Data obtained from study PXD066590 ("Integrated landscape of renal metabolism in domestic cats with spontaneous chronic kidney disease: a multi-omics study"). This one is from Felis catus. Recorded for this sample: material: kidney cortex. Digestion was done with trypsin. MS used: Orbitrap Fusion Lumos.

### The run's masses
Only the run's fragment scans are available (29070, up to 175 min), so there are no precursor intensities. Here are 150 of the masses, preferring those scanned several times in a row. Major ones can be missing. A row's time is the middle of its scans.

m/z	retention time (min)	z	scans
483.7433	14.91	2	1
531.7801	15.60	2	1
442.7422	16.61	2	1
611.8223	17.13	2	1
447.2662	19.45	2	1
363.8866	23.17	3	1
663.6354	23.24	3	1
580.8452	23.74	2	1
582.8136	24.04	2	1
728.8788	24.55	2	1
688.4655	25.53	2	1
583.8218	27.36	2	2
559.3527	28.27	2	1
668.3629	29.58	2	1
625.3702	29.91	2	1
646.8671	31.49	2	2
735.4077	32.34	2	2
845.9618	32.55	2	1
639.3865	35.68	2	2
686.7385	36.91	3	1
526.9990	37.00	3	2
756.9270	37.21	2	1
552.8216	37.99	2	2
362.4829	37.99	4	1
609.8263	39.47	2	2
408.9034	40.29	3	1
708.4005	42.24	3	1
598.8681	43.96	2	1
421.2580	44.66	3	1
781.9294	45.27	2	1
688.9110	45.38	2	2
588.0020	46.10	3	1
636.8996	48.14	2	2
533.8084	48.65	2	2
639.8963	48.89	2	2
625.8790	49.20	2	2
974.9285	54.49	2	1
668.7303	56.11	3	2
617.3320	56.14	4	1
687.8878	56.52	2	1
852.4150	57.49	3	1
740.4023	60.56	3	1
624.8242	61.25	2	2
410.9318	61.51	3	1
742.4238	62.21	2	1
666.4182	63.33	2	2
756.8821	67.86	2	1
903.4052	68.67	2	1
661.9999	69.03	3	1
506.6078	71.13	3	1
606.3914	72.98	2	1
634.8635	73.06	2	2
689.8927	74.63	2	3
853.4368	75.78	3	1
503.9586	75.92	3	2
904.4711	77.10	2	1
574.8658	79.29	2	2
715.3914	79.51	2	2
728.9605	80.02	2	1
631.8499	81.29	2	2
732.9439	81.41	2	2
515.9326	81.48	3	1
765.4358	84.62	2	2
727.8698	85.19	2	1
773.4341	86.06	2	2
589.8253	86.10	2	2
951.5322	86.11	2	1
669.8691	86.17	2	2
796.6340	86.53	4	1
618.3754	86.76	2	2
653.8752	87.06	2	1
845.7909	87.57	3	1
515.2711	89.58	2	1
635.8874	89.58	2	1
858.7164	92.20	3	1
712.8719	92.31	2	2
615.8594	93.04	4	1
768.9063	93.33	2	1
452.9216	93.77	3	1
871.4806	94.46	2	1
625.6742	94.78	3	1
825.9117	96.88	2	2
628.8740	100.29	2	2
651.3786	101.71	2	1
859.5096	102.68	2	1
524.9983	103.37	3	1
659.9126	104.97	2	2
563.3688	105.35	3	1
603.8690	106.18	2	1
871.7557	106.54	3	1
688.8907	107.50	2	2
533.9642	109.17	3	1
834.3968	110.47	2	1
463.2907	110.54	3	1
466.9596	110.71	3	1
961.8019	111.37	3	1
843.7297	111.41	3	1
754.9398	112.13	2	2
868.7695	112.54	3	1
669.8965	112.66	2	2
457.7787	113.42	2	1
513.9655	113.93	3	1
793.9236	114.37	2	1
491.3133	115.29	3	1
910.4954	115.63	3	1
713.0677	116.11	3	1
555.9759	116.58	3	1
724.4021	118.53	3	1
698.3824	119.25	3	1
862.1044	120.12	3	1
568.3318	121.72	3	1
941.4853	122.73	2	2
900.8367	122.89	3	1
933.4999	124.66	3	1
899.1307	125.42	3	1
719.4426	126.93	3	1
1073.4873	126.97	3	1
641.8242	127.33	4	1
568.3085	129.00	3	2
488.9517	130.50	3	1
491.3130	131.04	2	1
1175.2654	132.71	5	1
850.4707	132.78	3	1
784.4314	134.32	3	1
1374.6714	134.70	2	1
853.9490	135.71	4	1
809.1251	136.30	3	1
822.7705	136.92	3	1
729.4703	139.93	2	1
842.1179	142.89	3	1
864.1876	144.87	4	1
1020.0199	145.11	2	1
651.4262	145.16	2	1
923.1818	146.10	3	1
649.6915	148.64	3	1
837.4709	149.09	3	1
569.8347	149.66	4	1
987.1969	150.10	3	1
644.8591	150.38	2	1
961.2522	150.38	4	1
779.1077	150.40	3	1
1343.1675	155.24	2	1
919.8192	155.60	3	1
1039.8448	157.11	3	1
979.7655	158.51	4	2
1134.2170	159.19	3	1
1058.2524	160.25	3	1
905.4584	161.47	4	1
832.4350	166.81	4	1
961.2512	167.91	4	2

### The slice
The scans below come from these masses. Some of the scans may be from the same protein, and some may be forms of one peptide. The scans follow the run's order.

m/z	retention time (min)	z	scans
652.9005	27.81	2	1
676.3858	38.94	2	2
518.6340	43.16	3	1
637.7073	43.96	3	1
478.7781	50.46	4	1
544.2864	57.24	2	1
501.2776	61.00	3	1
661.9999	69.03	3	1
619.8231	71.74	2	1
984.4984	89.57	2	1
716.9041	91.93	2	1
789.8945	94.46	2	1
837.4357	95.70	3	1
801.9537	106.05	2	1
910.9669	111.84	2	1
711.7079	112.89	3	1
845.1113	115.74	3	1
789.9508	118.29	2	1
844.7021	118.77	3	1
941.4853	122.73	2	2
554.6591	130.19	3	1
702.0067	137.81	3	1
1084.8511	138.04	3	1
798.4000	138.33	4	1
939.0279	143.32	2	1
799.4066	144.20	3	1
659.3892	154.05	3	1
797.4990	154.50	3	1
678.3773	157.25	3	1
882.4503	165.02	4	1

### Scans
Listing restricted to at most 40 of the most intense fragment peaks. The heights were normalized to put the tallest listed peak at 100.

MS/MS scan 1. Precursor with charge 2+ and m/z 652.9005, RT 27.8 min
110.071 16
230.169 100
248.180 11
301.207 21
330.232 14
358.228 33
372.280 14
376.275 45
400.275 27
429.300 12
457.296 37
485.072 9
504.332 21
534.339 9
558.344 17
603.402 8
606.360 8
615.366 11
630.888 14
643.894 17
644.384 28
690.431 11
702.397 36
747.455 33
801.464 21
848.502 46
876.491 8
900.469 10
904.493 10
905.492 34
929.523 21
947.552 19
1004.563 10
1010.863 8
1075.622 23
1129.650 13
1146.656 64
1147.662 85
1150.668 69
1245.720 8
Matches:
1. [+229.1629]-GAVTGSVQK[+229.1629] (0.98)
Identified fragments:
110.071 16 ?
230.169 100 intact tag
248.180 11 ?
301.207 21 ?
330.232 14 a2
358.228 33 b2
372.280 14 ?
376.275 45 y1
400.275 27 ?
429.300 12 a3
457.296 37 b3
485.072 9 ?
504.332 21 y2
534.339 9 ?
558.344 17 b4
603.402 8 y3
606.360 8 ?
615.366 11 b5
630.888 14 ?
643.894 17 precursor-H2O++
644.384 28 precursor-NH3++
690.431 11 y4
702.397 36 b6
747.455 33 y5
801.464 21 b7
848.502 46 y6
876.491 8 ?
900.469 10 ?
904.493 10 ?
905.492 34 ?
929.523 21 b8
947.552 19 ?
1004.563 10 ?
1010.863 8 ?
1075.622 23 ?
1129.650 13 ?
1146.656 64 ?
1147.662 85 ?
1150.668 69 ?
1245.720 8 ?

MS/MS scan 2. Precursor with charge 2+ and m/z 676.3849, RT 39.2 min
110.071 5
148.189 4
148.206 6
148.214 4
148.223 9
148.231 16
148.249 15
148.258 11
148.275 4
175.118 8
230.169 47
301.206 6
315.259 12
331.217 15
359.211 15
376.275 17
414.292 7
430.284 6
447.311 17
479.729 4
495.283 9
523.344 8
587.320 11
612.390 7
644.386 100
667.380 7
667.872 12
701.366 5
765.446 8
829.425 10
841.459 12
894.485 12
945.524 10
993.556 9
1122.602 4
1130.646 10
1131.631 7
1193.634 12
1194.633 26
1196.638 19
Matches:
1. [+229.1629]-EVENQFK[+229.1629] (0.99)
Identified fragments:
110.071 5 ?
148.189 4 ?
148.206 6 ?
148.214 4 ?
148.223 9 ?
148.231 16 ?
148.249 15 ?
148.258 11 ?
148.275 4 ?
175.118 8 ?
230.169 47 intact tag
301.206 6 ?
315.259 12 ?
331.217 15 a1
359.211 15 b1
376.275 17 y1
414.292 7 ?
430.284 6 a2
447.311 17 ?
479.729 4 ?
495.283 9 ?
523.344 8 y2
587.320 11 b3
612.390 7 ?
644.386 100 ?
667.380 7 precursor-H2O++
667.872 12 precursor-NH3++
701.366 5 b4
765.446 8 y4
829.425 10 b5
841.459 12 ?
894.485 12 y5
945.524 10 ?
993.556 9 y6
1122.602 4 ?
1130.646 10 ?
1131.631 7 ?
1193.634 12 ?
1194.633 26 ?
1196.638 19 ?

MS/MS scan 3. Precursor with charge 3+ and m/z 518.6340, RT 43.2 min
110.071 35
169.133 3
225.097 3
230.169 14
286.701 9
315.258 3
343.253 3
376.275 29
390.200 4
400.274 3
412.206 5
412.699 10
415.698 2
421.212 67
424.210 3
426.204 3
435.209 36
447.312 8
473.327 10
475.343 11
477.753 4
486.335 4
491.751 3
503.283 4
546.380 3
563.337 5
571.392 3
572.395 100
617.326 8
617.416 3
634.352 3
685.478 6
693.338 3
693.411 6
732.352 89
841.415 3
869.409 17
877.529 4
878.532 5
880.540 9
Matches:
1. [+229.1629]-C[+57.0215]INDHLPVK[+229.1629] (0.99)
Identified fragments:
110.071 35 immonium H
169.133 3 ?
225.097 3 ?
230.169 14 intact tag
286.701 9 y3++
315.258 3 ?
343.253 3 ?
376.275 29 y1
390.200 4 b1
400.274 3 ?
412.206 5 ?
412.699 10 ?
415.698 2 ?
421.212 67 ?
424.210 3 ?
426.204 3 b5-H2O++
435.209 36 b5++
447.312 8 ?
473.327 10 ?
475.343 11 y2
477.753 4 ?
486.335 4 ?
491.751 3 b6++
503.283 4 b2
546.380 3 ?
563.337 5 ?
571.392 3 ?
572.395 100 y3
617.326 8 b3
617.416 3 ?
634.352 3 ?
685.478 6 y4
693.338 3 ?
693.411 6 ?
732.352 89 b4
841.415 3 a5
869.409 17 b5
877.529 4 ?
878.532 5 ?
880.540 9 ?

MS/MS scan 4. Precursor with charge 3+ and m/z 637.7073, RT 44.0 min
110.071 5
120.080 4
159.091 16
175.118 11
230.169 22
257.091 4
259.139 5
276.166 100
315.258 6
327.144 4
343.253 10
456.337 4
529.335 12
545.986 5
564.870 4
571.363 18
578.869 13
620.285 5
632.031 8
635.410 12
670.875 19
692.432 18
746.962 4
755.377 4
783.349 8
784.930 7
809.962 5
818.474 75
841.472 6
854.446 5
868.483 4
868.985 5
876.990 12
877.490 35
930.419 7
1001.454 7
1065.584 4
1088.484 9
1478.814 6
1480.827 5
Matches:
1. [+229.1629]-LIDK[+229.1629]EVINHDTR (0.99)
Identified fragments:
110.071 5 immonium H
120.080 4 ?
159.091 16 ?
175.118 11 y1
230.169 22 intact tag
257.091 4 ?
259.139 5 y2-NH3
276.166 100 y2
315.258 6 a1
327.144 4 ?
343.253 10 b1
456.337 4 b2
529.335 12 b5++
545.986 5 ?
564.870 4 ?
571.363 18 b3
578.869 13 b6++
620.285 5 ?
632.031 8 precursor-NH3+++
635.410 12 b7++
670.875 19 y9++
692.432 18 b8++
746.962 4 ?
755.377 4 y6
783.349 8 ?
784.930 7 y11++
809.962 5 b10-NH3++
818.474 75 b10++
841.472 6 ?
854.446 5 y7
868.483 4 ?
868.985 5 ?
876.990 12 ?
877.490 35 ?
930.419 7 ?
1001.454 7 ?
1065.584 4 ?
1088.484 9 ?
1478.814 6 ?
1480.827 5 ?

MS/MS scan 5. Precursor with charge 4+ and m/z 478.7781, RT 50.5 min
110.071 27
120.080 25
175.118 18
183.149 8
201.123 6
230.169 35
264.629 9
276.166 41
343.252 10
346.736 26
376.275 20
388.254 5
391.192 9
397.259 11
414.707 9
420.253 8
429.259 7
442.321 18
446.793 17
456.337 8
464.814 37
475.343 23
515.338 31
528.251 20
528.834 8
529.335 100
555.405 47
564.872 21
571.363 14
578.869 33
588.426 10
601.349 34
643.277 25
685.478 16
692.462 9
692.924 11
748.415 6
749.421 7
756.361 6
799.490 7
Against scan 4, this peptide measures about 0.98 Da heavier. Recurring here: that scan's b1, b2, b3, b5++, b6++, y1 and y2. Shifted by that mass, divided by the ion's charge: scan 4's b8++ to 692.924, y6 to 756.361.
Matches:
1. [+229.1629]-LIDK[+229.1629]EVIN[+0.9840]HDTR (0.99)
Identified fragments:
110.071 27 immonium H
120.080 25 ?
175.118 18 y1
183.149 8 ?
201.123 6 ?
230.169 35 intact tag
264.629 9 y4++
276.166 41 y2
343.252 10 b1
346.736 26 ?
376.275 20 ?
388.254 5 ?
391.192 9 y3
397.259 11 ?
414.707 9 ?
420.253 8 ?
429.259 7 ?
442.321 18 ?
446.793 17 ?
456.337 8 b2
464.814 37 b4++
475.343 23 ?
515.338 31 ?
528.251 20 y4
528.834 8 ?
529.335 100 b5++
555.405 47 ?
564.872 21 ?
571.363 14 b3
578.869 33 b6++
588.426 10 ?
601.349 34 ?
643.277 25 y5
685.478 16 ?
692.462 9 ?
692.924 11 b8++
748.415 6 ?
749.421 7 ?
756.361 6 y6
799.490 7 ?

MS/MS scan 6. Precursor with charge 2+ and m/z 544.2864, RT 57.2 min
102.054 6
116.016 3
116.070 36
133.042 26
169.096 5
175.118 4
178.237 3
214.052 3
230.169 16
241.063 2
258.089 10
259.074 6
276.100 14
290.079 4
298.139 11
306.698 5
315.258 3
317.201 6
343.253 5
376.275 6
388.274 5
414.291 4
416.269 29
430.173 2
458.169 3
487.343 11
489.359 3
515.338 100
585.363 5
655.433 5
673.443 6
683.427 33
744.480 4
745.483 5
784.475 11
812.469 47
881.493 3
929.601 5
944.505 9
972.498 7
Matches:
1. [+229.1629]-SVVPAEC[+57.0215]P (0.99)
Identified fragments:
102.054 6 immonium E
116.016 3 ?
116.070 36 y1
133.042 26 immonium C(cam)
169.096 5 internal PA
175.118 4 ?
178.237 3 ?
214.052 3 ?
230.169 16 intact tag
241.063 2 ?
258.089 10 y2-H2O
259.074 6 ?
276.100 14 y2
290.079 4 internal EC[+57.0215]
298.139 11 internal PAE
306.698 5 ?
315.258 3 ?
317.201 6 b1
343.253 5 ?
376.275 6 ?
388.274 5 a2
414.291 4 ?
416.269 29 b2
430.173 2 ?
458.169 3 y4-H2O
487.343 11 a3
489.359 3 ?
515.338 100 b3
585.363 5 ?
655.433 5 a5
673.443 6 ?
683.427 33 b5
744.480 4 ?
745.483 5 ?
784.475 11 a6
812.469 47 b6
881.493 3 ?
929.601 5 ?
944.505 9 a7
972.498 7 b7

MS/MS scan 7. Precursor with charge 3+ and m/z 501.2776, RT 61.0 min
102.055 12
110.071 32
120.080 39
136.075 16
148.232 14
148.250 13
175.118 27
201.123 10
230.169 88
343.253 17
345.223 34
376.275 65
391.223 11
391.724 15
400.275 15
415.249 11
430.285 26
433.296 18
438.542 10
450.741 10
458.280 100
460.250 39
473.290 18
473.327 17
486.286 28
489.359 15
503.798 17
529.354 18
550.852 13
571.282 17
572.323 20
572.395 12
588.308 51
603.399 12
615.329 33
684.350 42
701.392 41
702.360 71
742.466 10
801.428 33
Matches:
1. [+229.1629]-QGAESVLQN[+0.9840]GLR (0.99)
Identified fragments:
102.055 12 immonium E
110.071 32 ?
120.080 39 ?
136.075 16 ?
148.232 14 ?
148.250 13 ?
175.118 27 y1
201.123 10 ?
230.169 88 intact tag
343.253 17 ?
345.223 34 y3
376.275 65 ?
391.223 11 ?
391.724 15 ?
400.275 15 ?
415.249 11 b2
430.285 26 ?
433.296 18 ?
438.542 10 ?
450.741 10 ?
458.280 100 ?
460.250 39 y4
473.290 18 ?
473.327 17 ?
486.286 28 b3
489.359 15 ?
503.798 17 ?
529.354 18 ?
550.852 13 ?
571.282 17 y5-NH3
572.323 20 ?
572.395 12 ?
588.308 51 y5
603.399 12 ?
615.329 33 b4
684.350 42 b5-H2O
701.392 41 y6
702.360 71 b5
742.466 10 ?
801.428 33 b6

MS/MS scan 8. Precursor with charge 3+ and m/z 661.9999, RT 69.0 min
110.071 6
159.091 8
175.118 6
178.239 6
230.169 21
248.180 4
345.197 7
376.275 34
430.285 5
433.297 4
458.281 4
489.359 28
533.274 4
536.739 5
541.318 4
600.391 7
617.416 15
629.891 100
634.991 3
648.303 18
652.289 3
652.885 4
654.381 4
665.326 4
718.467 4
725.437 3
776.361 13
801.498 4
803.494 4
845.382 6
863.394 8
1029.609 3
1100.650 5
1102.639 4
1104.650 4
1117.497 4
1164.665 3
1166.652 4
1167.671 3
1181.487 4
Matches:
1. [+229.1629]-SSEDQSM[+15.9949]GNWQIK[+229.1629] (0.99)
Identified fragments:
110.071 6 ?
159.091 8 immonium W
175.118 6 ?
178.239 6 ?
230.169 21 intact tag
248.180 4 ?
345.197 7 ?
376.275 34 y1
430.285 5 ?
433.297 4 ?
458.281 4 ?
489.359 28 y2
533.274 4 b3
536.739 5 ?
541.318 4 ?
600.391 7 y3-NH3
617.416 15 y3
629.891 100 ?
634.991 3 ?
648.303 18 b4
652.289 3 ?
652.885 4 ?
654.381 4 ?
665.326 4 ?
718.467 4 ?
725.437 3 ?
776.361 13 b5
801.498 4 ?
803.494 4 y4
845.382 6 b6-H2O
863.394 8 b6
1029.609 3 ?
1100.650 5 ?
1102.639 4 ?
1104.650 4 ?
1117.497 4 b9-CH4SO
1164.665 3 ?
1166.652 4 ?
1167.671 3 ?
1181.487 4 b9

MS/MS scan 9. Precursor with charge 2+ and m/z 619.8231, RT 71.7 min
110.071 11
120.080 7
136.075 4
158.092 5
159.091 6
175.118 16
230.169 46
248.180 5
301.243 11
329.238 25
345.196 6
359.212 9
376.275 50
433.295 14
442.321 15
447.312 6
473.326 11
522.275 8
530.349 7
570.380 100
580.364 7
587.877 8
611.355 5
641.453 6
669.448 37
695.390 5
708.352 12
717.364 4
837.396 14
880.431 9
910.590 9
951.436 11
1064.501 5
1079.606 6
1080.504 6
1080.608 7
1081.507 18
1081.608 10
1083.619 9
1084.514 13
Matches:
1. [+229.1629]-EYWENLR (0.99)
Identified fragments:
110.071 11 ?
120.080 7 ?
136.075 4 immonium Y
158.092 5 y1-NH3
159.091 6 immonium W
175.118 16 y1
230.169 46 intact tag
248.180 5 ?
301.243 11 ?
329.238 25 ?
345.196 6 ?
359.212 9 b1
376.275 50 ?
433.295 14 ?
442.321 15 ?
447.312 6 ?
473.326 11 ?
522.275 8 b2
530.349 7 ?
570.380 100 ?
580.364 7 ?
587.877 8 ?
611.355 5 ?
641.453 6 ?
669.448 37 ?
695.390 5 ?
708.352 12 b3
717.364 4 y5
837.396 14 b4
880.431 9 y6
910.590 9 ?
951.436 11 b5
1064.501 5 ?
1079.606 6 ?
1080.504 6 ?
1080.608 7 ?
1081.507 18 ?
1081.608 10 ?
1083.619 9 ?
1084.514 13 ?

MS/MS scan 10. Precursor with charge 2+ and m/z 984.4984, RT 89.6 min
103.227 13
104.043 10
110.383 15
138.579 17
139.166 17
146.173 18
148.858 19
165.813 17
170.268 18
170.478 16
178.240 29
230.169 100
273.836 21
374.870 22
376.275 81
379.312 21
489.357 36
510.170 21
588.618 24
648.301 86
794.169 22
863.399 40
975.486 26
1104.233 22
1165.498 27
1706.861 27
Relative to scan 8, the neutral mass is about 16.00 Da lighter. The peaks in common include scan 8's b4, b6, y1 and y2. Moved by the same mass: scan 8's b9 to 1165.498.
Matches:
1. [+229.1629]-SSEDQSMGNWQIK[+229.1629] (0.90)
Identified fragments:
103.227 13 ?
104.043 10 ?
110.383 15 ?
138.579 17 ?
139.166 17 ?
146.173 18 ?
148.858 19 ?
165.813 17 ?
170.268 18 ?
170.478 16 ?
178.240 29 ?
230.169 100 intact tag
273.836 21 ?
374.870 22 ?
376.275 81 y1
379.312 21 ?
489.357 36 y2
510.170 21 ?
588.618 24 ?
648.301 86 b4
794.169 22 ?
863.399 40 b6
975.486 26 precursor-H2O++
1104.233 22 ?
1165.498 27 b9
1706.861 27 ?

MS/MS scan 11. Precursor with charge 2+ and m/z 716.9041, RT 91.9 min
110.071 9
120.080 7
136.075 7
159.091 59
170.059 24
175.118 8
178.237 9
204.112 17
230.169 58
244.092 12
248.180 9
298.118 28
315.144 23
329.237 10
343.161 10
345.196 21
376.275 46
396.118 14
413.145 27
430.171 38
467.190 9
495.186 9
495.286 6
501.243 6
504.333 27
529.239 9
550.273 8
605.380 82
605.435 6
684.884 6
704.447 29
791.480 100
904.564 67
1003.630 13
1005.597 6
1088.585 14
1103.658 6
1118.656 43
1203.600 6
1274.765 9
Matches:
1. WQDVLSVTQK[+229.1629] (0.99)
Identified fragments:
110.071 9 ?
120.080 7 ?
136.075 7 ?
159.091 59 immonium W
170.059 24 ?
175.118 8 ?
178.237 9 ?
204.112 17 ?
230.169 58 intact tag
244.092 12 internal QD
248.180 9 ?
298.118 28 b2-NH3
315.144 23 b2
329.237 10 ?
343.161 10 internal QDV
345.196 21 ?
376.275 46 y1
396.118 14 ?
413.145 27 b3-NH3
430.171 38 b3
467.190 9 ?
495.186 9 ?
495.286 6 ?
501.243 6 a4
504.333 27 y2
529.239 9 b4
550.273 8 ?
605.380 82 y3
605.435 6 ?
684.884 6 ?
704.447 29 y4
791.480 100 y5
904.564 67 y6
1003.630 13 y7
1005.597 6 ?
1088.585 14 ?
1103.658 6 ?
1118.656 43 y8
1203.600 6 ?
1274.765 9 ?

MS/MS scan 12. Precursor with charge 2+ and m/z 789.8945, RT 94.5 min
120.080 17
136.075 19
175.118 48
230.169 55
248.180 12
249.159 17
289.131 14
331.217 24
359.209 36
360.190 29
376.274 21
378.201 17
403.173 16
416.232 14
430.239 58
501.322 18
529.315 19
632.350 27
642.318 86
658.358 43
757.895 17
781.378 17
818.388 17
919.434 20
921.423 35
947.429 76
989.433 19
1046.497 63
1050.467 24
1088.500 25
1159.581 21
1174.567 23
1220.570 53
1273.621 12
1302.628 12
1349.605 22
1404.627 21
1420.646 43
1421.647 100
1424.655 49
Matches:
1. [+229.1629]-EGIEC[+57.0215]EVINMR (0.99)
Identified fragments:
120.080 17 ?
136.075 19 ?
175.118 48 y1
230.169 55 intact tag
248.180 12 ?
249.159 17 ?
289.131 14 y2-NH3
331.217 24 a1
359.209 36 b1
360.190 29 ?
376.274 21 ?
378.201 17 ?
403.173 16 y3-NH3
416.232 14 b2
430.239 58 ?
501.322 18 a3
529.315 19 b3
632.350 27 y5
642.318 86 ?
658.358 43 b4
757.895 17 ?
781.378 17 precursor-NH3++
818.388 17 b5
919.434 20 a6
921.423 35 y7
947.429 76 b6
989.433 19 ?
1046.497 63 b7
1050.467 24 y8
1088.500 25 ?
1159.581 21 b8
1174.567 23 ?
1220.570 53 y10
1273.621 12 b9
1302.628 12 ?
1349.605 22 ?
1404.627 21 ?
1420.646 43 ?
1421.647 100 ?
1424.655 49 ?

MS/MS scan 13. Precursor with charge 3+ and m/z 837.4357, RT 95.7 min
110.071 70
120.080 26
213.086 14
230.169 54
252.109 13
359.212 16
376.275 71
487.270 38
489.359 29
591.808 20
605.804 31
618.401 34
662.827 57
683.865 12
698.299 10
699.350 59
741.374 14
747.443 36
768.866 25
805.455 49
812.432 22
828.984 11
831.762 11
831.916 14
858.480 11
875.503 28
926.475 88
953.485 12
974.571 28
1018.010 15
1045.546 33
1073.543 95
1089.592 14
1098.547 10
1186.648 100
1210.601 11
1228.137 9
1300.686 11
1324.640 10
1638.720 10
Matches:
1. [+229.1629]-EQPDLNFHNPDVQEEIK[+229.1629] (0.99)
Identified fragments:
110.071 70 immonium H
120.080 26 immonium F
213.086 14 internal PD
230.169 54 intact tag
252.109 13 internal HN
359.212 16 b1
376.275 71 y1
487.270 38 b2
489.359 29 y2
591.808 20 ?
605.804 31 b8++
618.401 34 y3
662.827 57 b9++
683.865 12 ?
698.299 10 internal PDVQEE
699.350 59 b4
741.374 14 ?
747.443 36 y4
768.866 25 b11++
805.455 49 ?
812.432 22 b5
828.984 11 ?
831.762 11 precursor-NH3+++
831.916 14 ?
858.480 11 y5-NH3
875.503 28 y5
926.475 88 b6
953.485 12 ?
974.571 28 y6
1018.010 15 ?
1045.546 33 a7
1073.543 95 b7
1089.592 14 y7
1098.547 10 ?
1186.648 100 y8
1210.601 11 b8
1228.137 9 ?
1300.686 11 y9
1324.640 10 b9
1638.720 10 ?

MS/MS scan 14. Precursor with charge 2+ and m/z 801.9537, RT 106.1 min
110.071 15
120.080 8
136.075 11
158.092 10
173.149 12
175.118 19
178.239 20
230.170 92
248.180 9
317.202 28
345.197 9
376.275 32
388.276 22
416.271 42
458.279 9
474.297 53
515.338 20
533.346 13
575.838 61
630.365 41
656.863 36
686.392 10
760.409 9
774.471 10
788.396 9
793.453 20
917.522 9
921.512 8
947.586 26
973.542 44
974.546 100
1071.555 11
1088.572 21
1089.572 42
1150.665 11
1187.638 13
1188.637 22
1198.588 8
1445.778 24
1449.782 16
Matches:
1. [+229.1629]-SVVN[+0.9840]GGINTVLGSR (0.90)
Identified fragments:
110.071 15 ?
120.080 8 ?
136.075 11 ?
158.092 10 y1-NH3
173.149 12 ?
175.118 19 y1
178.239 20 ?
230.170 92 intact tag
248.180 9 ?
317.202 28 b1
345.197 9 ?
376.275 32 ?
388.276 22 a2
416.271 42 b2
458.279 9 ?
474.297 53 ?
515.338 20 b3
533.346 13 ?
575.838 61 ?
630.365 41 b4
656.863 36 ?
686.392 10 ?
760.409 9 ?
774.471 10 ?
788.396 9 ?
793.453 20 ?
917.522 9 ?
921.512 8 ?
947.586 26 ?
973.542 44 y10
974.546 100 ?
1071.555 11 ?
1088.572 21 y11
1089.572 42 ?
1150.665 11 ?
1187.638 13 y12
1188.637 22 ?
1198.588 8 ?
1445.778 24 ?
1449.782 16 ?

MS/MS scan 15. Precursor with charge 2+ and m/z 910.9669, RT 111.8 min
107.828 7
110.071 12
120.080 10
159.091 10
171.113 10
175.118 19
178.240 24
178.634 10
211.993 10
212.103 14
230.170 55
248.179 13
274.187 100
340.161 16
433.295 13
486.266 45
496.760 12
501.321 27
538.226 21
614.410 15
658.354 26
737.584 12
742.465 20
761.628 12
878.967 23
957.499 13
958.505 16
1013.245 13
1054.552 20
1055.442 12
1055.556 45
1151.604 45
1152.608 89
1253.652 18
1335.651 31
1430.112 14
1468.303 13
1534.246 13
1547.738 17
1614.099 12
Matches:
1. [+229.1629]-GTLIQFSDEDPDVR (0.90)
Identified fragments:
107.828 7 ?
110.071 12 ?
120.080 10 immonium F
159.091 10 ?
171.113 10 ?
175.118 19 y1
178.240 24 ?
178.634 10 ?
211.993 10 ?
212.103 14 ?
230.170 55 intact tag
248.179 13 ?
274.187 100 y2
340.161 16 ?
433.295 13 ?
486.266 45 y4
496.760 12 ?
501.321 27 b3
538.226 21 ?
614.410 15 b4
658.354 26 ?
737.584 12 ?
742.465 20 b5
761.628 12 ?
878.967 23 ?
957.499 13 ?
958.505 16 ?
1013.245 13 ?
1054.552 20 ?
1055.442 12 ?
1055.556 45 ?
1151.604 45 ?
1152.608 89 ?
1253.652 18 ?
1335.651 31 b10
1430.112 14 ?
1468.303 13 ?
1534.246 13 ?
1547.738 17 b12
1614.099 12 ?

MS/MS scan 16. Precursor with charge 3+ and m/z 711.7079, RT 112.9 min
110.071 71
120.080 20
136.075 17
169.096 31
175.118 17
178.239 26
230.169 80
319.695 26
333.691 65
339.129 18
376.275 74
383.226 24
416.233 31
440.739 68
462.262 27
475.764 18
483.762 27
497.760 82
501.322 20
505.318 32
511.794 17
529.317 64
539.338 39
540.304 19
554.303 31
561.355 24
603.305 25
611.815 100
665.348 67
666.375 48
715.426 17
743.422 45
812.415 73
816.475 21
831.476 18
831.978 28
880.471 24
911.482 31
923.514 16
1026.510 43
Matches:
1. [+229.1629]-GEIHVDNIDVFC[+57.0215]EK[+229.1629] (0.99)
Identified fragments:
110.071 71 immonium H
120.080 20 immonium F
136.075 17 ?
169.096 31 ?
175.118 17 ?
178.239 26 ?
230.169 80 intact tag
319.695 26 ?
333.691 65 b4++
339.129 18 ?
376.275 74 y1
383.226 24 b5++
416.233 31 b2
440.739 68 b6++
462.262 27 ?
475.764 18 ?
483.762 27 ?
497.760 82 b7++
501.322 20 a3
505.318 32 y2
511.794 17 ?
529.317 64 b3
539.338 39 ?
540.304 19 ?
554.303 31 b8++
561.355 24 ?
603.305 25 b9-NH3++
611.815 100 b9++
665.348 67 y3
666.375 48 b4
715.426 17 ?
743.422 45 ?
812.415 73 y4
816.475 21 ?
831.476 18 ?
831.978 28 ?
880.471 24 b6
911.482 31 y5
923.514 16 ?
1026.510 43 y6

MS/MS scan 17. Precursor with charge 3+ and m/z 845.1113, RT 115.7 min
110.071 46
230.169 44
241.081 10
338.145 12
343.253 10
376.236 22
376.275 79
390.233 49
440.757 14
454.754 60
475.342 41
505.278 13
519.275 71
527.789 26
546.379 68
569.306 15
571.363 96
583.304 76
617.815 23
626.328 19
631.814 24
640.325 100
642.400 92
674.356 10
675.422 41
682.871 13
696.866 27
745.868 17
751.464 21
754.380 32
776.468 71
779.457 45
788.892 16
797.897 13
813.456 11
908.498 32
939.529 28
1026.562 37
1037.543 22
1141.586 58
Matches:
1. [+229.1629]-LLDAHEEQNIDSYTEAVK[+229.1629] (0.99)
Identified fragments:
110.071 46 immonium H
230.169 44 intact tag
241.081 10 ?
338.145 12 internal AHE
343.253 10 b1
376.236 22 ?
376.275 79 y1
390.233 49 b5++
440.757 14 ?
454.754 60 b6++
475.342 41 y2
505.278 13 ?
519.275 71 b7++
527.789 26 ?
546.379 68 y3
569.306 15 ?
571.363 96 b3
583.304 76 b8++
617.815 23 ?
626.328 19 ?
631.814 24 b9-NH3++
640.325 100 b9++
642.400 92 b4
674.356 10 ?
675.422 41 y4
682.871 13 ?
696.866 27 b10++
745.868 17 b11-NH3++
751.464 21 a5
754.380 32 b11++
776.468 71 y5
779.457 45 b5
788.892 16 b12-H2O++
797.897 13 b12++
813.456 11 ?
908.498 32 b6
939.529 28 y6
1026.562 37 y7
1037.543 22 b7
1141.586 58 y8

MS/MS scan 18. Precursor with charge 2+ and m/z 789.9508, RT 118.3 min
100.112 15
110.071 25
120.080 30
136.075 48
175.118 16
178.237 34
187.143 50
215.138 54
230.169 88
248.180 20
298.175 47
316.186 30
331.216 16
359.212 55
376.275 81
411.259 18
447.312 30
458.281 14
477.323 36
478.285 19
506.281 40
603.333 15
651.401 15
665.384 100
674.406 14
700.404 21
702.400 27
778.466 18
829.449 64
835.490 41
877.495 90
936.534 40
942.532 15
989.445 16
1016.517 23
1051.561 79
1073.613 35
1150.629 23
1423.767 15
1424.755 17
Matches:
1. [+229.1629]-EFPVPEQFK[+229.1629] (0.99)
Identified fragments:
100.112 15 ?
110.071 25 ?
120.080 30 immonium F
136.075 48 ?
175.118 16 ?
178.237 34 ?
187.143 50 ?
215.138 54 ?
230.169 88 intact tag
248.180 20 ?
298.175 47 ?
316.186 30 ?
331.216 16 a1
359.212 55 b1
376.275 81 y1
411.259 18 ?
447.312 30 ?
458.281 14 ?
477.323 36 ?
478.285 19 a2
506.281 40 b2
603.333 15 b3
651.401 15 y3
665.384 100 ?
674.406 14 a4
700.404 21 ?
702.400 27 b4
778.466 18 ?
829.449 64 ?
835.490 41 ?
877.495 90 y5
936.534 40 ?
942.532 15 ?
989.445 16 ?
1016.517 23 ?
1051.561 79 ?
1073.613 35 y7
1150.629 23 ?
1423.767 15 ?
1424.755 17 ?

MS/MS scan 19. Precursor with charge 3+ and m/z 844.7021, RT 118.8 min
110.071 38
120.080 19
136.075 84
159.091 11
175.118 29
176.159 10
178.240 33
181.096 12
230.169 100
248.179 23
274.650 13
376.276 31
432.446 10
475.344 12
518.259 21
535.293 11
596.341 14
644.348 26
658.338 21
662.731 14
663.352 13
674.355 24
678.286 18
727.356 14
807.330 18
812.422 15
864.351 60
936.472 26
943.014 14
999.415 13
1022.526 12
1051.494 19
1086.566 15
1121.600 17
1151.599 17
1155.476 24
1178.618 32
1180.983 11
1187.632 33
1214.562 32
Matches:
1. [+229.1629]-GC[+57.0215]AC[+57.0215]EGYQYYDC[+57.0215]LQGGFVR (0.99)
Identified fragments:
110.071 38 ?
120.080 19 immonium F
136.075 84 immonium Y
159.091 11 ?
175.118 29 y1
176.159 10 ?
178.240 33 ?
181.096 12 ?
230.169 100 intact tag
248.179 23 ?
274.650 13 ?
376.276 31 ?
432.446 10 ?
475.344 12 ?
518.259 21 b3
535.293 11 y5
596.341 14 ?
644.348 26 ?
658.338 21 ?
662.731 14 ?
663.352 13 y6
674.355 24 ?
678.286 18 b4
727.356 14 ?
807.330 18 b5
812.422 15 ?
864.351 60 b6
936.472 26 y8
943.014 14 ?
999.415 13 y16-NH3++
1022.526 12 ?
1051.494 19 y9
1086.566 15 ?
1121.600 17 ?
1151.599 17 ?
1155.476 24 b8
1178.618 32 ?
1180.983 11 ?
1187.632 33 ?
1214.562 32 y10

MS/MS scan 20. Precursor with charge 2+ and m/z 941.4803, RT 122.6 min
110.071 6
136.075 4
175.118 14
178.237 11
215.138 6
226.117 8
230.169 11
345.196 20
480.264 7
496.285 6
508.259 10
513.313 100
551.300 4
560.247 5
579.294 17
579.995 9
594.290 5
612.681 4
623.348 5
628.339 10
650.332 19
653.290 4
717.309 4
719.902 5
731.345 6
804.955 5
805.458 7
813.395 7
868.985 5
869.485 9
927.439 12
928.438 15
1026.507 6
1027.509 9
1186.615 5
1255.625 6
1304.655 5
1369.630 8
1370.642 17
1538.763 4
Matches:
1. [+229.1629]-DYAAYNVLDDPQLR (0.99)
Identified fragments:
110.071 6 ?
136.075 4 immonium Y
175.118 14 y1
178.237 11 ?
215.138 6 ?
226.117 8 internal PQ
230.169 11 intact tag
345.196 20 b1
480.264 7 a2
496.285 6 y4-NH3
508.259 10 b2
513.313 100 y4
551.300 4 a3
560.247 5 ?
579.294 17 b3
579.995 9 ?
594.290 5 ?
612.681 4 ?
623.348 5 ?
628.339 10 y5
650.332 19 b4
653.290 4 ?
717.309 4 ?
719.902 5 ?
731.345 6 ?
804.955 5 ?
805.458 7 ?
813.395 7 b5
868.985 5 ?
869.485 9 ?
927.439 12 b6
928.438 15 ?
1026.507 6 b7
1027.509 9 ?
1186.615 5 ?
1255.625 6 ?
1304.655 5 ?
1369.630 8 b10
1370.642 17 ?
1538.763 4 ?

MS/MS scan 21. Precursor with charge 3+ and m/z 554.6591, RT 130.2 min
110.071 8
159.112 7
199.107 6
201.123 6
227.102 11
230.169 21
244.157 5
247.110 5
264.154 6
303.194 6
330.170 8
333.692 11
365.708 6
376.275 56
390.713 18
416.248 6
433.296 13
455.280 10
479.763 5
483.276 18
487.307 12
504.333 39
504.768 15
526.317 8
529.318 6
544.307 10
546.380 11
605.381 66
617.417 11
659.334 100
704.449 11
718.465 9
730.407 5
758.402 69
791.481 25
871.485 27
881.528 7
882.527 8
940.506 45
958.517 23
Compared with scan 11, the neutral mass is about 229.16 Da heavier. Recurring here: that scan's y1, y2, y3, y4 and y5. Moved by the same mass: that scan's b2 to 544.307, b3 to 659.334, b4 to 758.402.
Matches:
1. [+229.1629]-WQDVLSVTQK[+229.1629] (0.99)
Identified fragments:
110.071 8 ?
159.112 7 ?
199.107 6 ?
201.123 6 internal LS
227.102 11 ?
230.169 21 intact tag
244.157 5 y2-NH3++
247.110 5 ?
264.154 6 ?
303.194 6 y3++
330.170 8 ?
333.692 11 ?
365.708 6 ?
376.275 56 y1
390.713 18 ?
416.248 6 b1
433.296 13 ?
455.280 10 ?
479.763 5 ?
483.276 18 ?
487.307 12 y2-NH3
504.333 39 y2
504.768 15 ?
526.317 8 ?
529.318 6 ?
544.307 10 b2
546.380 11 ?
605.381 66 y3
617.417 11 ?
659.334 100 b3
704.449 11 y4
718.465 9 ?
730.407 5 a4
758.402 69 b4
791.481 25 y5
871.485 27 b5
881.528 7 ?
882.527 8 ?
940.506 45 b6-H2O
958.517 23 b6

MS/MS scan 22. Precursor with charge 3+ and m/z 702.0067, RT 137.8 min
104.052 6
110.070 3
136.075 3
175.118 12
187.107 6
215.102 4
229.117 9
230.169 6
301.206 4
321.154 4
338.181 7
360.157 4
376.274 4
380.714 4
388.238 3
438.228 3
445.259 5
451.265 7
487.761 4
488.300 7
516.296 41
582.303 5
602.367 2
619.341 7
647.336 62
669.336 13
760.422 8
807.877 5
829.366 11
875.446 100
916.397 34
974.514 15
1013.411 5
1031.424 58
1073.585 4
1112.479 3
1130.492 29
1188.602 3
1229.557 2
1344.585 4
Matches:
1. [+229.1629]-ASGAMLDVVDSC[+57.0215]SMLYR (0.99)
Identified fragments:
104.052 6 immonium M
110.070 3 ?
136.075 3 immonium Y
175.118 12 y1
187.107 6 internal DV-CO
215.102 4 internal DV
229.117 9 internal LD
230.169 6 intact tag
301.206 4 b1
321.154 4 y2-NH3
338.181 7 y2
360.157 4 internal MLD
376.274 4 ?
380.714 4 ?
388.238 3 b2
438.228 3 ?
445.259 5 b3
451.265 7 y3
487.761 4 ?
488.300 7 a4
516.296 41 b4
582.303 5 y4
602.367 2 ?
619.341 7 a5
647.336 62 b5
669.336 13 y5
760.422 8 b6
807.877 5 ?
829.366 11 y6
875.446 100 b7
916.397 34 y7
974.514 15 b8
1013.411 5 y8-H2O
1031.424 58 y8
1073.585 4 b9
1112.479 3 y9-H2O
1130.492 29 y9
1188.602 3 b10
1229.557 2 y10
1344.585 4 y11

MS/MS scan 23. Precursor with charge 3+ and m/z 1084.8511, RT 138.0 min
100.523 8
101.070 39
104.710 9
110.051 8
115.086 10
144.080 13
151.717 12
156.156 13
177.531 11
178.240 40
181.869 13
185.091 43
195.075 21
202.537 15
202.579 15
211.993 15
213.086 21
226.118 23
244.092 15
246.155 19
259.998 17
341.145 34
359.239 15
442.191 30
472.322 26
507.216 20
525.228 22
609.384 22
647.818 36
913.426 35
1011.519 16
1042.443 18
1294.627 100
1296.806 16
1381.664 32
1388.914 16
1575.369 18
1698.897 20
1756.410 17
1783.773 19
Matches:
1. DPQTTQELLTTLQDASESPGENC[+57.0215]QHLLAR (0.90)
Identified fragments:
100.523 8 ?
101.070 39 immonium Q
104.710 9 ?
110.051 8 ?
115.086 10 ?
144.080 13 ?
151.717 12 ?
156.156 13 ?
177.531 11 ?
178.240 40 ?
181.869 13 ?
185.091 43 a2
195.075 21 b2-H2O
202.537 15 ?
202.579 15 ?
211.993 15 ?
213.086 21 b2
226.118 23 internal PQ
244.092 15 internal QD
246.155 19 y2
259.998 17 ?
341.145 34 b3
359.239 15 y3
442.191 30 b4
472.322 26 y4
507.216 20 ?
525.228 22 b5-H2O
609.384 22 y5
647.818 36 y11++
913.426 35 b8
1011.519 16 y8
1042.443 18 ?
1294.627 100 y11
1296.806 16 ?
1381.664 32 y12
1388.914 16 ?
1575.369 18 ?
1698.897 20 ?
1756.410 17 ?
1783.773 19 ?

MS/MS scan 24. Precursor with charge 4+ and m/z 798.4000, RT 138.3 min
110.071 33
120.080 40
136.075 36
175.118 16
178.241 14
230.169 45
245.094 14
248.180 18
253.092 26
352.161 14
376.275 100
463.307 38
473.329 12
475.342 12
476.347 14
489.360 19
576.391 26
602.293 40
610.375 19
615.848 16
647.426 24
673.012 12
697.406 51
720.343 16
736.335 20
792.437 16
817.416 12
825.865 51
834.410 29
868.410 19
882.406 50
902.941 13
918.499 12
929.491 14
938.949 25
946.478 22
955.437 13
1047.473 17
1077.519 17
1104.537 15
Matches:
1. [+229.1629]-ADQELM[+15.9949]TYSHDNIIC[+57.0215]GITSVSFSK[+229.1629] (0.90)
Identified fragments:
110.071 33 immonium H
120.080 40 immonium F
136.075 36 immonium Y
175.118 16 ?
178.241 14 ?
230.169 45 intact tag
245.094 14 ?
248.180 18 ?
253.092 26 internal HD
352.161 14 ?
376.275 100 y1
463.307 38 y2
473.329 12 ?
475.342 12 ?
476.347 14 ?
489.360 19 ?
576.391 26 ?
602.293 40 ?
610.375 19 y3
615.848 16 ?
647.426 24 ?
673.012 12 ?
697.406 51 y4
720.343 16 ?
736.335 20 ?
792.437 16 ?
817.416 12 ?
825.865 51 b12++
834.410 29 ?
868.410 19 ?
882.406 50 b13++
902.941 13 ?
918.499 12 ?
929.491 14 ?
938.949 25 b14++
946.478 22 ?
955.437 13 ?
1047.473 17 b16++
1077.519 17 ?
1104.537 15 ?

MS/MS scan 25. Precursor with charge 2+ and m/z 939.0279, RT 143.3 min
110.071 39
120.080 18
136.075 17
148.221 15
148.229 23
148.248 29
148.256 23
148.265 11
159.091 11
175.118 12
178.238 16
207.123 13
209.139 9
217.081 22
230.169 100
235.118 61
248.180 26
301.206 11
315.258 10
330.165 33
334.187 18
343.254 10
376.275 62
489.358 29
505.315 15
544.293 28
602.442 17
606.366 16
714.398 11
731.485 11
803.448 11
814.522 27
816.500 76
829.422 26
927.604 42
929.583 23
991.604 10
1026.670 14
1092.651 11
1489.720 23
Matches:
1. SELLVDQYLPLTEK[+229.1629] (0.99)
Identified fragments:
110.071 39 ?
120.080 18 ?
136.075 17 immonium Y
148.221 15 ?
148.229 23 ?
148.248 29 ?
148.256 23 ?
148.265 11 ?
159.091 11 ?
175.118 12 ?
178.238 16 ?
207.123 13 ?
209.139 9 ?
217.081 22 b2
230.169 100 intact tag
235.118 61 ?
248.180 26 ?
301.206 11 ?
315.258 10 ?
330.165 33 b3
334.187 18 ?
343.254 10 ?
376.275 62 y1
489.358 29 ?
505.315 15 y2
544.293 28 ?
602.442 17 ?
606.366 16 y3
714.398 11 ?
731.485 11 ?
803.448 11 ?
814.522 27 ?
816.500 76 y5
829.422 26 ?
927.604 42 ?
929.583 23 y6
991.604 10 ?
1026.670 14 ?
1092.651 11 y7
1489.720 23 ?

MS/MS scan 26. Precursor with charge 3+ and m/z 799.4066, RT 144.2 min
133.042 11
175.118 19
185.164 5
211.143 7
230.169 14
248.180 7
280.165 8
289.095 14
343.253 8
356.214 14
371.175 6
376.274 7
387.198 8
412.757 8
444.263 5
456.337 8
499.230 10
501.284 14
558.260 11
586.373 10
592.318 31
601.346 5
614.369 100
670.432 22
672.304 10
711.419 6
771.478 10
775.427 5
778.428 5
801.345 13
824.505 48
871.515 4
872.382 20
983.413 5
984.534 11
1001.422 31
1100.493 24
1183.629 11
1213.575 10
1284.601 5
Matches:
1. [+229.1629]-DVGLPLC[+57.0215]QALVEAENGNPDR (0.99)
Identified fragments:
133.042 11 immonium C(cam)
175.118 19 y1
185.164 5 ?
211.143 7 internal LP
230.169 14 intact tag
248.180 7 ?
280.165 8 ?
289.095 14 internal C[+57.0215]Q
343.253 8 ?
356.214 14 ?
371.175 6 internal PLC[+57.0215]
376.274 7 ?
387.198 8 y3
412.757 8 ?
444.263 5 b2
456.337 8 ?
499.230 10 internal PLC[+57.0215]Q
501.284 14 b3
558.260 11 y5
586.373 10 a4
592.318 31 ?
601.346 5 ?
614.369 100 b4
670.432 22 ?
672.304 10 y6
711.419 6 b5
771.478 10 ?
775.427 5 ?
778.428 5 ?
801.345 13 y7
824.505 48 b6
871.515 4 ?
872.382 20 y8
983.413 5 y9-H2O
984.534 11 b7
1001.422 31 y9
1100.493 24 y10
1183.629 11 b9
1213.575 10 y11
1284.601 5 y12

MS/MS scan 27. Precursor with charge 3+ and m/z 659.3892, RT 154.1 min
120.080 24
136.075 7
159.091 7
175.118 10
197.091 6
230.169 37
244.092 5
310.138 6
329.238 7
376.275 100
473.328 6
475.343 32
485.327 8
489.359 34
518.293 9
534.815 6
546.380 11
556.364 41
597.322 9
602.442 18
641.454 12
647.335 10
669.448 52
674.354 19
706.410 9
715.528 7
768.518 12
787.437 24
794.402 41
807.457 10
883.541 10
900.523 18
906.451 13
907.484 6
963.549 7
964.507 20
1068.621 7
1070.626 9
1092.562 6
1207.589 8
Matches:
1. [+229.1629]-LDTDILLGVTC[+57.0215]GLK[+229.1629] (0.99)
Identified fragments:
120.080 24 ?
136.075 7 ?
159.091 7 ?
175.118 10 ?
197.091 6 ?
230.169 37 intact tag
244.092 5 ?
310.138 6 ?
329.238 7 ?
376.275 100 y1
473.328 6 ?
475.343 32 ?
485.327 8 ?
489.359 34 y2
518.293 9 ?
534.815 6 ?
546.380 11 y3
556.364 41 ?
597.322 9 ?
602.442 18 ?
641.454 12 ?
647.335 10 ?
669.448 52 ?
674.354 19 b4
706.410 9 y4
715.528 7 ?
768.518 12 ?
787.437 24 b5
794.402 41 ?
807.457 10 y5
883.541 10 ?
900.523 18 b6
906.451 13 ?
907.484 6 ?
963.549 7 y7
964.507 20 ?
1068.621 7 ?
1070.626 9 b8
1092.562 6 ?
1207.589 8 ?

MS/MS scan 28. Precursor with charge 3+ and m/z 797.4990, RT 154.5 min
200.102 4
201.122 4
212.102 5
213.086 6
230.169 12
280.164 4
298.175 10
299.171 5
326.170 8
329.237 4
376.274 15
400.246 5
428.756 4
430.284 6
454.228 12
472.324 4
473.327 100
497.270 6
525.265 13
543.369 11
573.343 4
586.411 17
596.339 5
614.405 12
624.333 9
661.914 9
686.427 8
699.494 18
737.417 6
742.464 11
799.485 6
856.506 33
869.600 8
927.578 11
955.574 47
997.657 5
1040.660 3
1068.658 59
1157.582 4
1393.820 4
Matches:
1. [+229.1629]-VTIAQGGVLPN[+0.9840]IQAVLLPK[+229.1629] (0.90)
Identified fragments:
200.102 4 internal AQ
201.122 4 ?
212.102 5 ?
213.086 6 internal PN[+0.9840]
230.169 12 intact tag
280.164 4 ?
298.175 10 ?
299.171 5 internal QAV
326.170 8 internal LPN[+0.9840]
329.237 4 b1
376.274 15 y1
400.246 5 ?
428.756 4 ?
430.284 6 b2
454.228 12 internal PN[+0.9840]IQ
472.324 4 ?
473.327 100 y2
497.270 6 ?
525.265 13 internal PN[+0.9840]IQA
543.369 11 b3
573.343 4 ?
586.411 17 y3
596.339 5 ?
614.405 12 b4
624.333 9 internal PN[+0.9840]IQAV
661.914 9 y10++
686.427 8 ?
699.494 18 y4
737.417 6 ?
742.464 11 b5
799.485 6 b6
856.506 33 b7
869.600 8 y6
927.578 11 a8
955.574 47 b8
997.657 5 y7
1040.660 3 a9
1068.658 59 b9
1157.582 4 ?
1393.820 4 b12

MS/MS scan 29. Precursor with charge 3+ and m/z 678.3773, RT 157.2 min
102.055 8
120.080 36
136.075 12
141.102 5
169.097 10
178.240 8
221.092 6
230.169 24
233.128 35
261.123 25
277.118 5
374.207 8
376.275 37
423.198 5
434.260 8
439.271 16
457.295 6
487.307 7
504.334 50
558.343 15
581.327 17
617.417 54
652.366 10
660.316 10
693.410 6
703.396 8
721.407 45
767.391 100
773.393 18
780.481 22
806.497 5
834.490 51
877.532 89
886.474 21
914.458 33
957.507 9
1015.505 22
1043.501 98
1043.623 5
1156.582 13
Matches:
1. [+229.1629]-GFFADFEIPYLQK[+229.1629] (0.99)
Identified fragments:
102.055 8 immonium E
120.080 36 immonium F
136.075 12 immonium Y
141.102 5 ?
169.097 10 ?
178.240 8 ?
221.092 6 ?
230.169 24 intact tag
233.128 35 internal PY-CO
261.123 25 internal PY
277.118 5 internal FE
374.207 8 internal IPY
376.275 37 y1
423.198 5 ?
434.260 8 b2
439.271 16 y5++
457.295 6 ?
487.307 7 y2-NH3
504.334 50 y2
558.343 15 ?
581.327 17 b3
617.417 54 y3
652.366 10 b4
660.316 10 ?
693.410 6 ?
703.396 8 ?
721.407 45 ?
767.391 100 b5
773.393 18 ?
780.481 22 y4
806.497 5 ?
834.490 51 ?
877.532 89 y5
886.474 21 ?
914.458 33 b6
957.507 9 ?
1015.505 22 a7
1043.501 98 b7
1043.623 5 ?
1156.582 13 b8

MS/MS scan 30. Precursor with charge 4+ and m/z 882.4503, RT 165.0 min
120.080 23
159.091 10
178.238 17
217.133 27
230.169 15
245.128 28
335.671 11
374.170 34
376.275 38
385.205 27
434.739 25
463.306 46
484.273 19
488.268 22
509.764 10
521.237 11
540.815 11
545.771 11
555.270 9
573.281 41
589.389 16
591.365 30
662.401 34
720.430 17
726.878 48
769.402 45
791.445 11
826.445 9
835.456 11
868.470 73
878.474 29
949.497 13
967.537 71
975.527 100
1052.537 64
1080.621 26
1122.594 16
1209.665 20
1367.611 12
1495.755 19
Matches:
1. [+229.1629]-DNNPVVVLENELM[+15.9949]YGVPFEFPSEAQSK[+229.1629] (0.99)
Identified fragments:
120.080 23 immonium F
159.091 10 ?
178.238 17 ?
217.133 27 internal PF-CO
230.169 15 intact tag
245.128 28 internal PF
335.671 11 ?
374.170 34 internal PFE
376.275 38 y1
385.205 27 ?
434.739 25 ?
463.306 46 y2
484.273 19 ?
488.268 22 y7++
509.764 10 ?
521.237 11 internal PFEF
540.815 11 ?
545.771 11 ?
555.270 9 b3-H2O
573.281 41 b3
589.389 16 ?
591.365 30 y3
662.401 34 y4
720.430 17 ?
726.878 48 ?
769.402 45 b5
791.445 11 y5
826.445 9 ?
835.456 11 ?
868.470 73 b6
878.474 29 y6
949.497 13 ?
967.537 71 b7
975.527 100 y7
1052.537 64 ?
1080.621 26 b8
1122.594 16 y8
1209.665 20 b9
1367.611 12 ?
1495.755 19 y11

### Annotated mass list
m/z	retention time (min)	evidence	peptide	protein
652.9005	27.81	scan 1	[+229.1629]-GAVTGSVQK[+229.1629]	PLIN2
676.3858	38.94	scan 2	[+229.1629]-EVENQFK[+229.1629]	ERAP1
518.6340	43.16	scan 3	[+229.1629]-C[+57.0215]INDHLPVK[+229.1629]	BST1
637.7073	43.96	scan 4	[+229.1629]-LIDK[+229.1629]EVINHDTR	CYB5R3
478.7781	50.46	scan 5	[+229.1629]-LIDK[+229.1629]EVIN[+0.9840]HDTR	CYB5R3
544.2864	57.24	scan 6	[+229.1629]-SVVPAEC[+57.0215]P	IgG lambda chain constant region (A0A291NH60)
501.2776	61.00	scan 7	[+229.1629]-QGAESVLQN[+0.9840]GLR	SLC5A12
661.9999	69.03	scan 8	[+229.1629]-SSEDQSM[+15.9949]GNWQIK[+229.1629]	LMNA
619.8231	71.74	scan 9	[+229.1629]-EYWENLR	BHMT
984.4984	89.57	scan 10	[+229.1629]-SSEDQSMGNWQIK[+229.1629]	LMNA
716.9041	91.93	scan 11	WQDVLSVTQK[+229.1629]	TTC38
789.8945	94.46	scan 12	[+229.1629]-EGIEC[+57.0215]EVINMR	PDHB
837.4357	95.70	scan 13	[+229.1629]-EQPDLNFHNPDVQEEIK[+229.1629]	SLC3A1
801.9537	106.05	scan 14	[+229.1629]-SVVN[+0.9840]GGINTVLGSR	PLIN2
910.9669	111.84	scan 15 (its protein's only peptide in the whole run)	[+229.1629]-GTLIQFSDEDPDVR	CSKMT (rests on one peptide)
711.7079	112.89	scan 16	[+229.1629]-GEIHVDNIDVFC[+57.0215]EK[+229.1629]	AMDHD1
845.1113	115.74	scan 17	[+229.1629]-LLDAHEEQNIDSYTEAVK[+229.1629]	NAPA
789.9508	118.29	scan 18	[+229.1629]-EFPVPEQFK[+229.1629]	CAP1
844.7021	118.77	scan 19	[+229.1629]-GC[+57.0215]AC[+57.0215]EGYQYYDC[+57.0215]LQGGFVR	FBLN2
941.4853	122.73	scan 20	[+229.1629]-DYAAYNVLDDPQLR	GLRX5
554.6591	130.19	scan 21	[+229.1629]-WQDVLSVTQK[+229.1629]	TTC38
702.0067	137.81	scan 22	[+229.1629]-ASGAMLDVVDSC[+57.0215]SMLYR	TTC38
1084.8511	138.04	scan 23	DPQTTQELLTTLQDASESPGENC[+57.0215]QHLLAR	TTC38
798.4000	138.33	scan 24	[+229.1629]-ADQELM[+15.9949]TYSHDNIIC[+57.0215]GITSVSFSK[+229.1629]	GNB1
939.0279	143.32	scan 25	SELLVDQYLPLTEK[+229.1629]	PLIN2
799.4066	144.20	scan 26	[+229.1629]-DVGLPLC[+57.0215]QALVEAENGNPDR	TTC38
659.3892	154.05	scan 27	[+229.1629]-LDTDILLGVTC[+57.0215]GLK[+229.1629]	PGP
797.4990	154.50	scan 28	[+229.1629]-VTIAQGGVLPN[+0.9840]IQAVLLPK[+229.1629]	H2AX
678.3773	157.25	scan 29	[+229.1629]-GFFADFEIPYLQK[+229.1629]	BST1
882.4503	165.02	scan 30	[+229.1629]-DNNPVVVLENELM[+15.9949]YGVPFEFPSEAQSK[+229.1629]	PDHB

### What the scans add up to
- Scans 1, 14 and 25: 3 peptides of Perilipin (PLIN2, A0ABI7YFU1). These scans cover residues 143-151, 154-167 and 183-196 of its 436 residues.
- Scans 3 and 29: 2 peptides of ADP-ribosyl cyclase/cyclic ADP-ribose hydrolase (BST1, A0ABI7YJ19). These scans cover residues 199-211 and 254-262 of its 313 residues.
- Scans 11, 21, 22, 23 and 26: 4 peptides of Tetratricopeptide repeat protein 38 (TTC38, A0ABI8A2M0). These scans cover residues 245-261, 273-282 and 305-353 of its 429 residues.
- Scans 12 and 30: 2 peptides of Pyruvate dehydrogenase E1 component subunit beta (PDHB, A0ABI7YSZ8). These scans cover residues 193-219 and 259-269 of its 359 residues.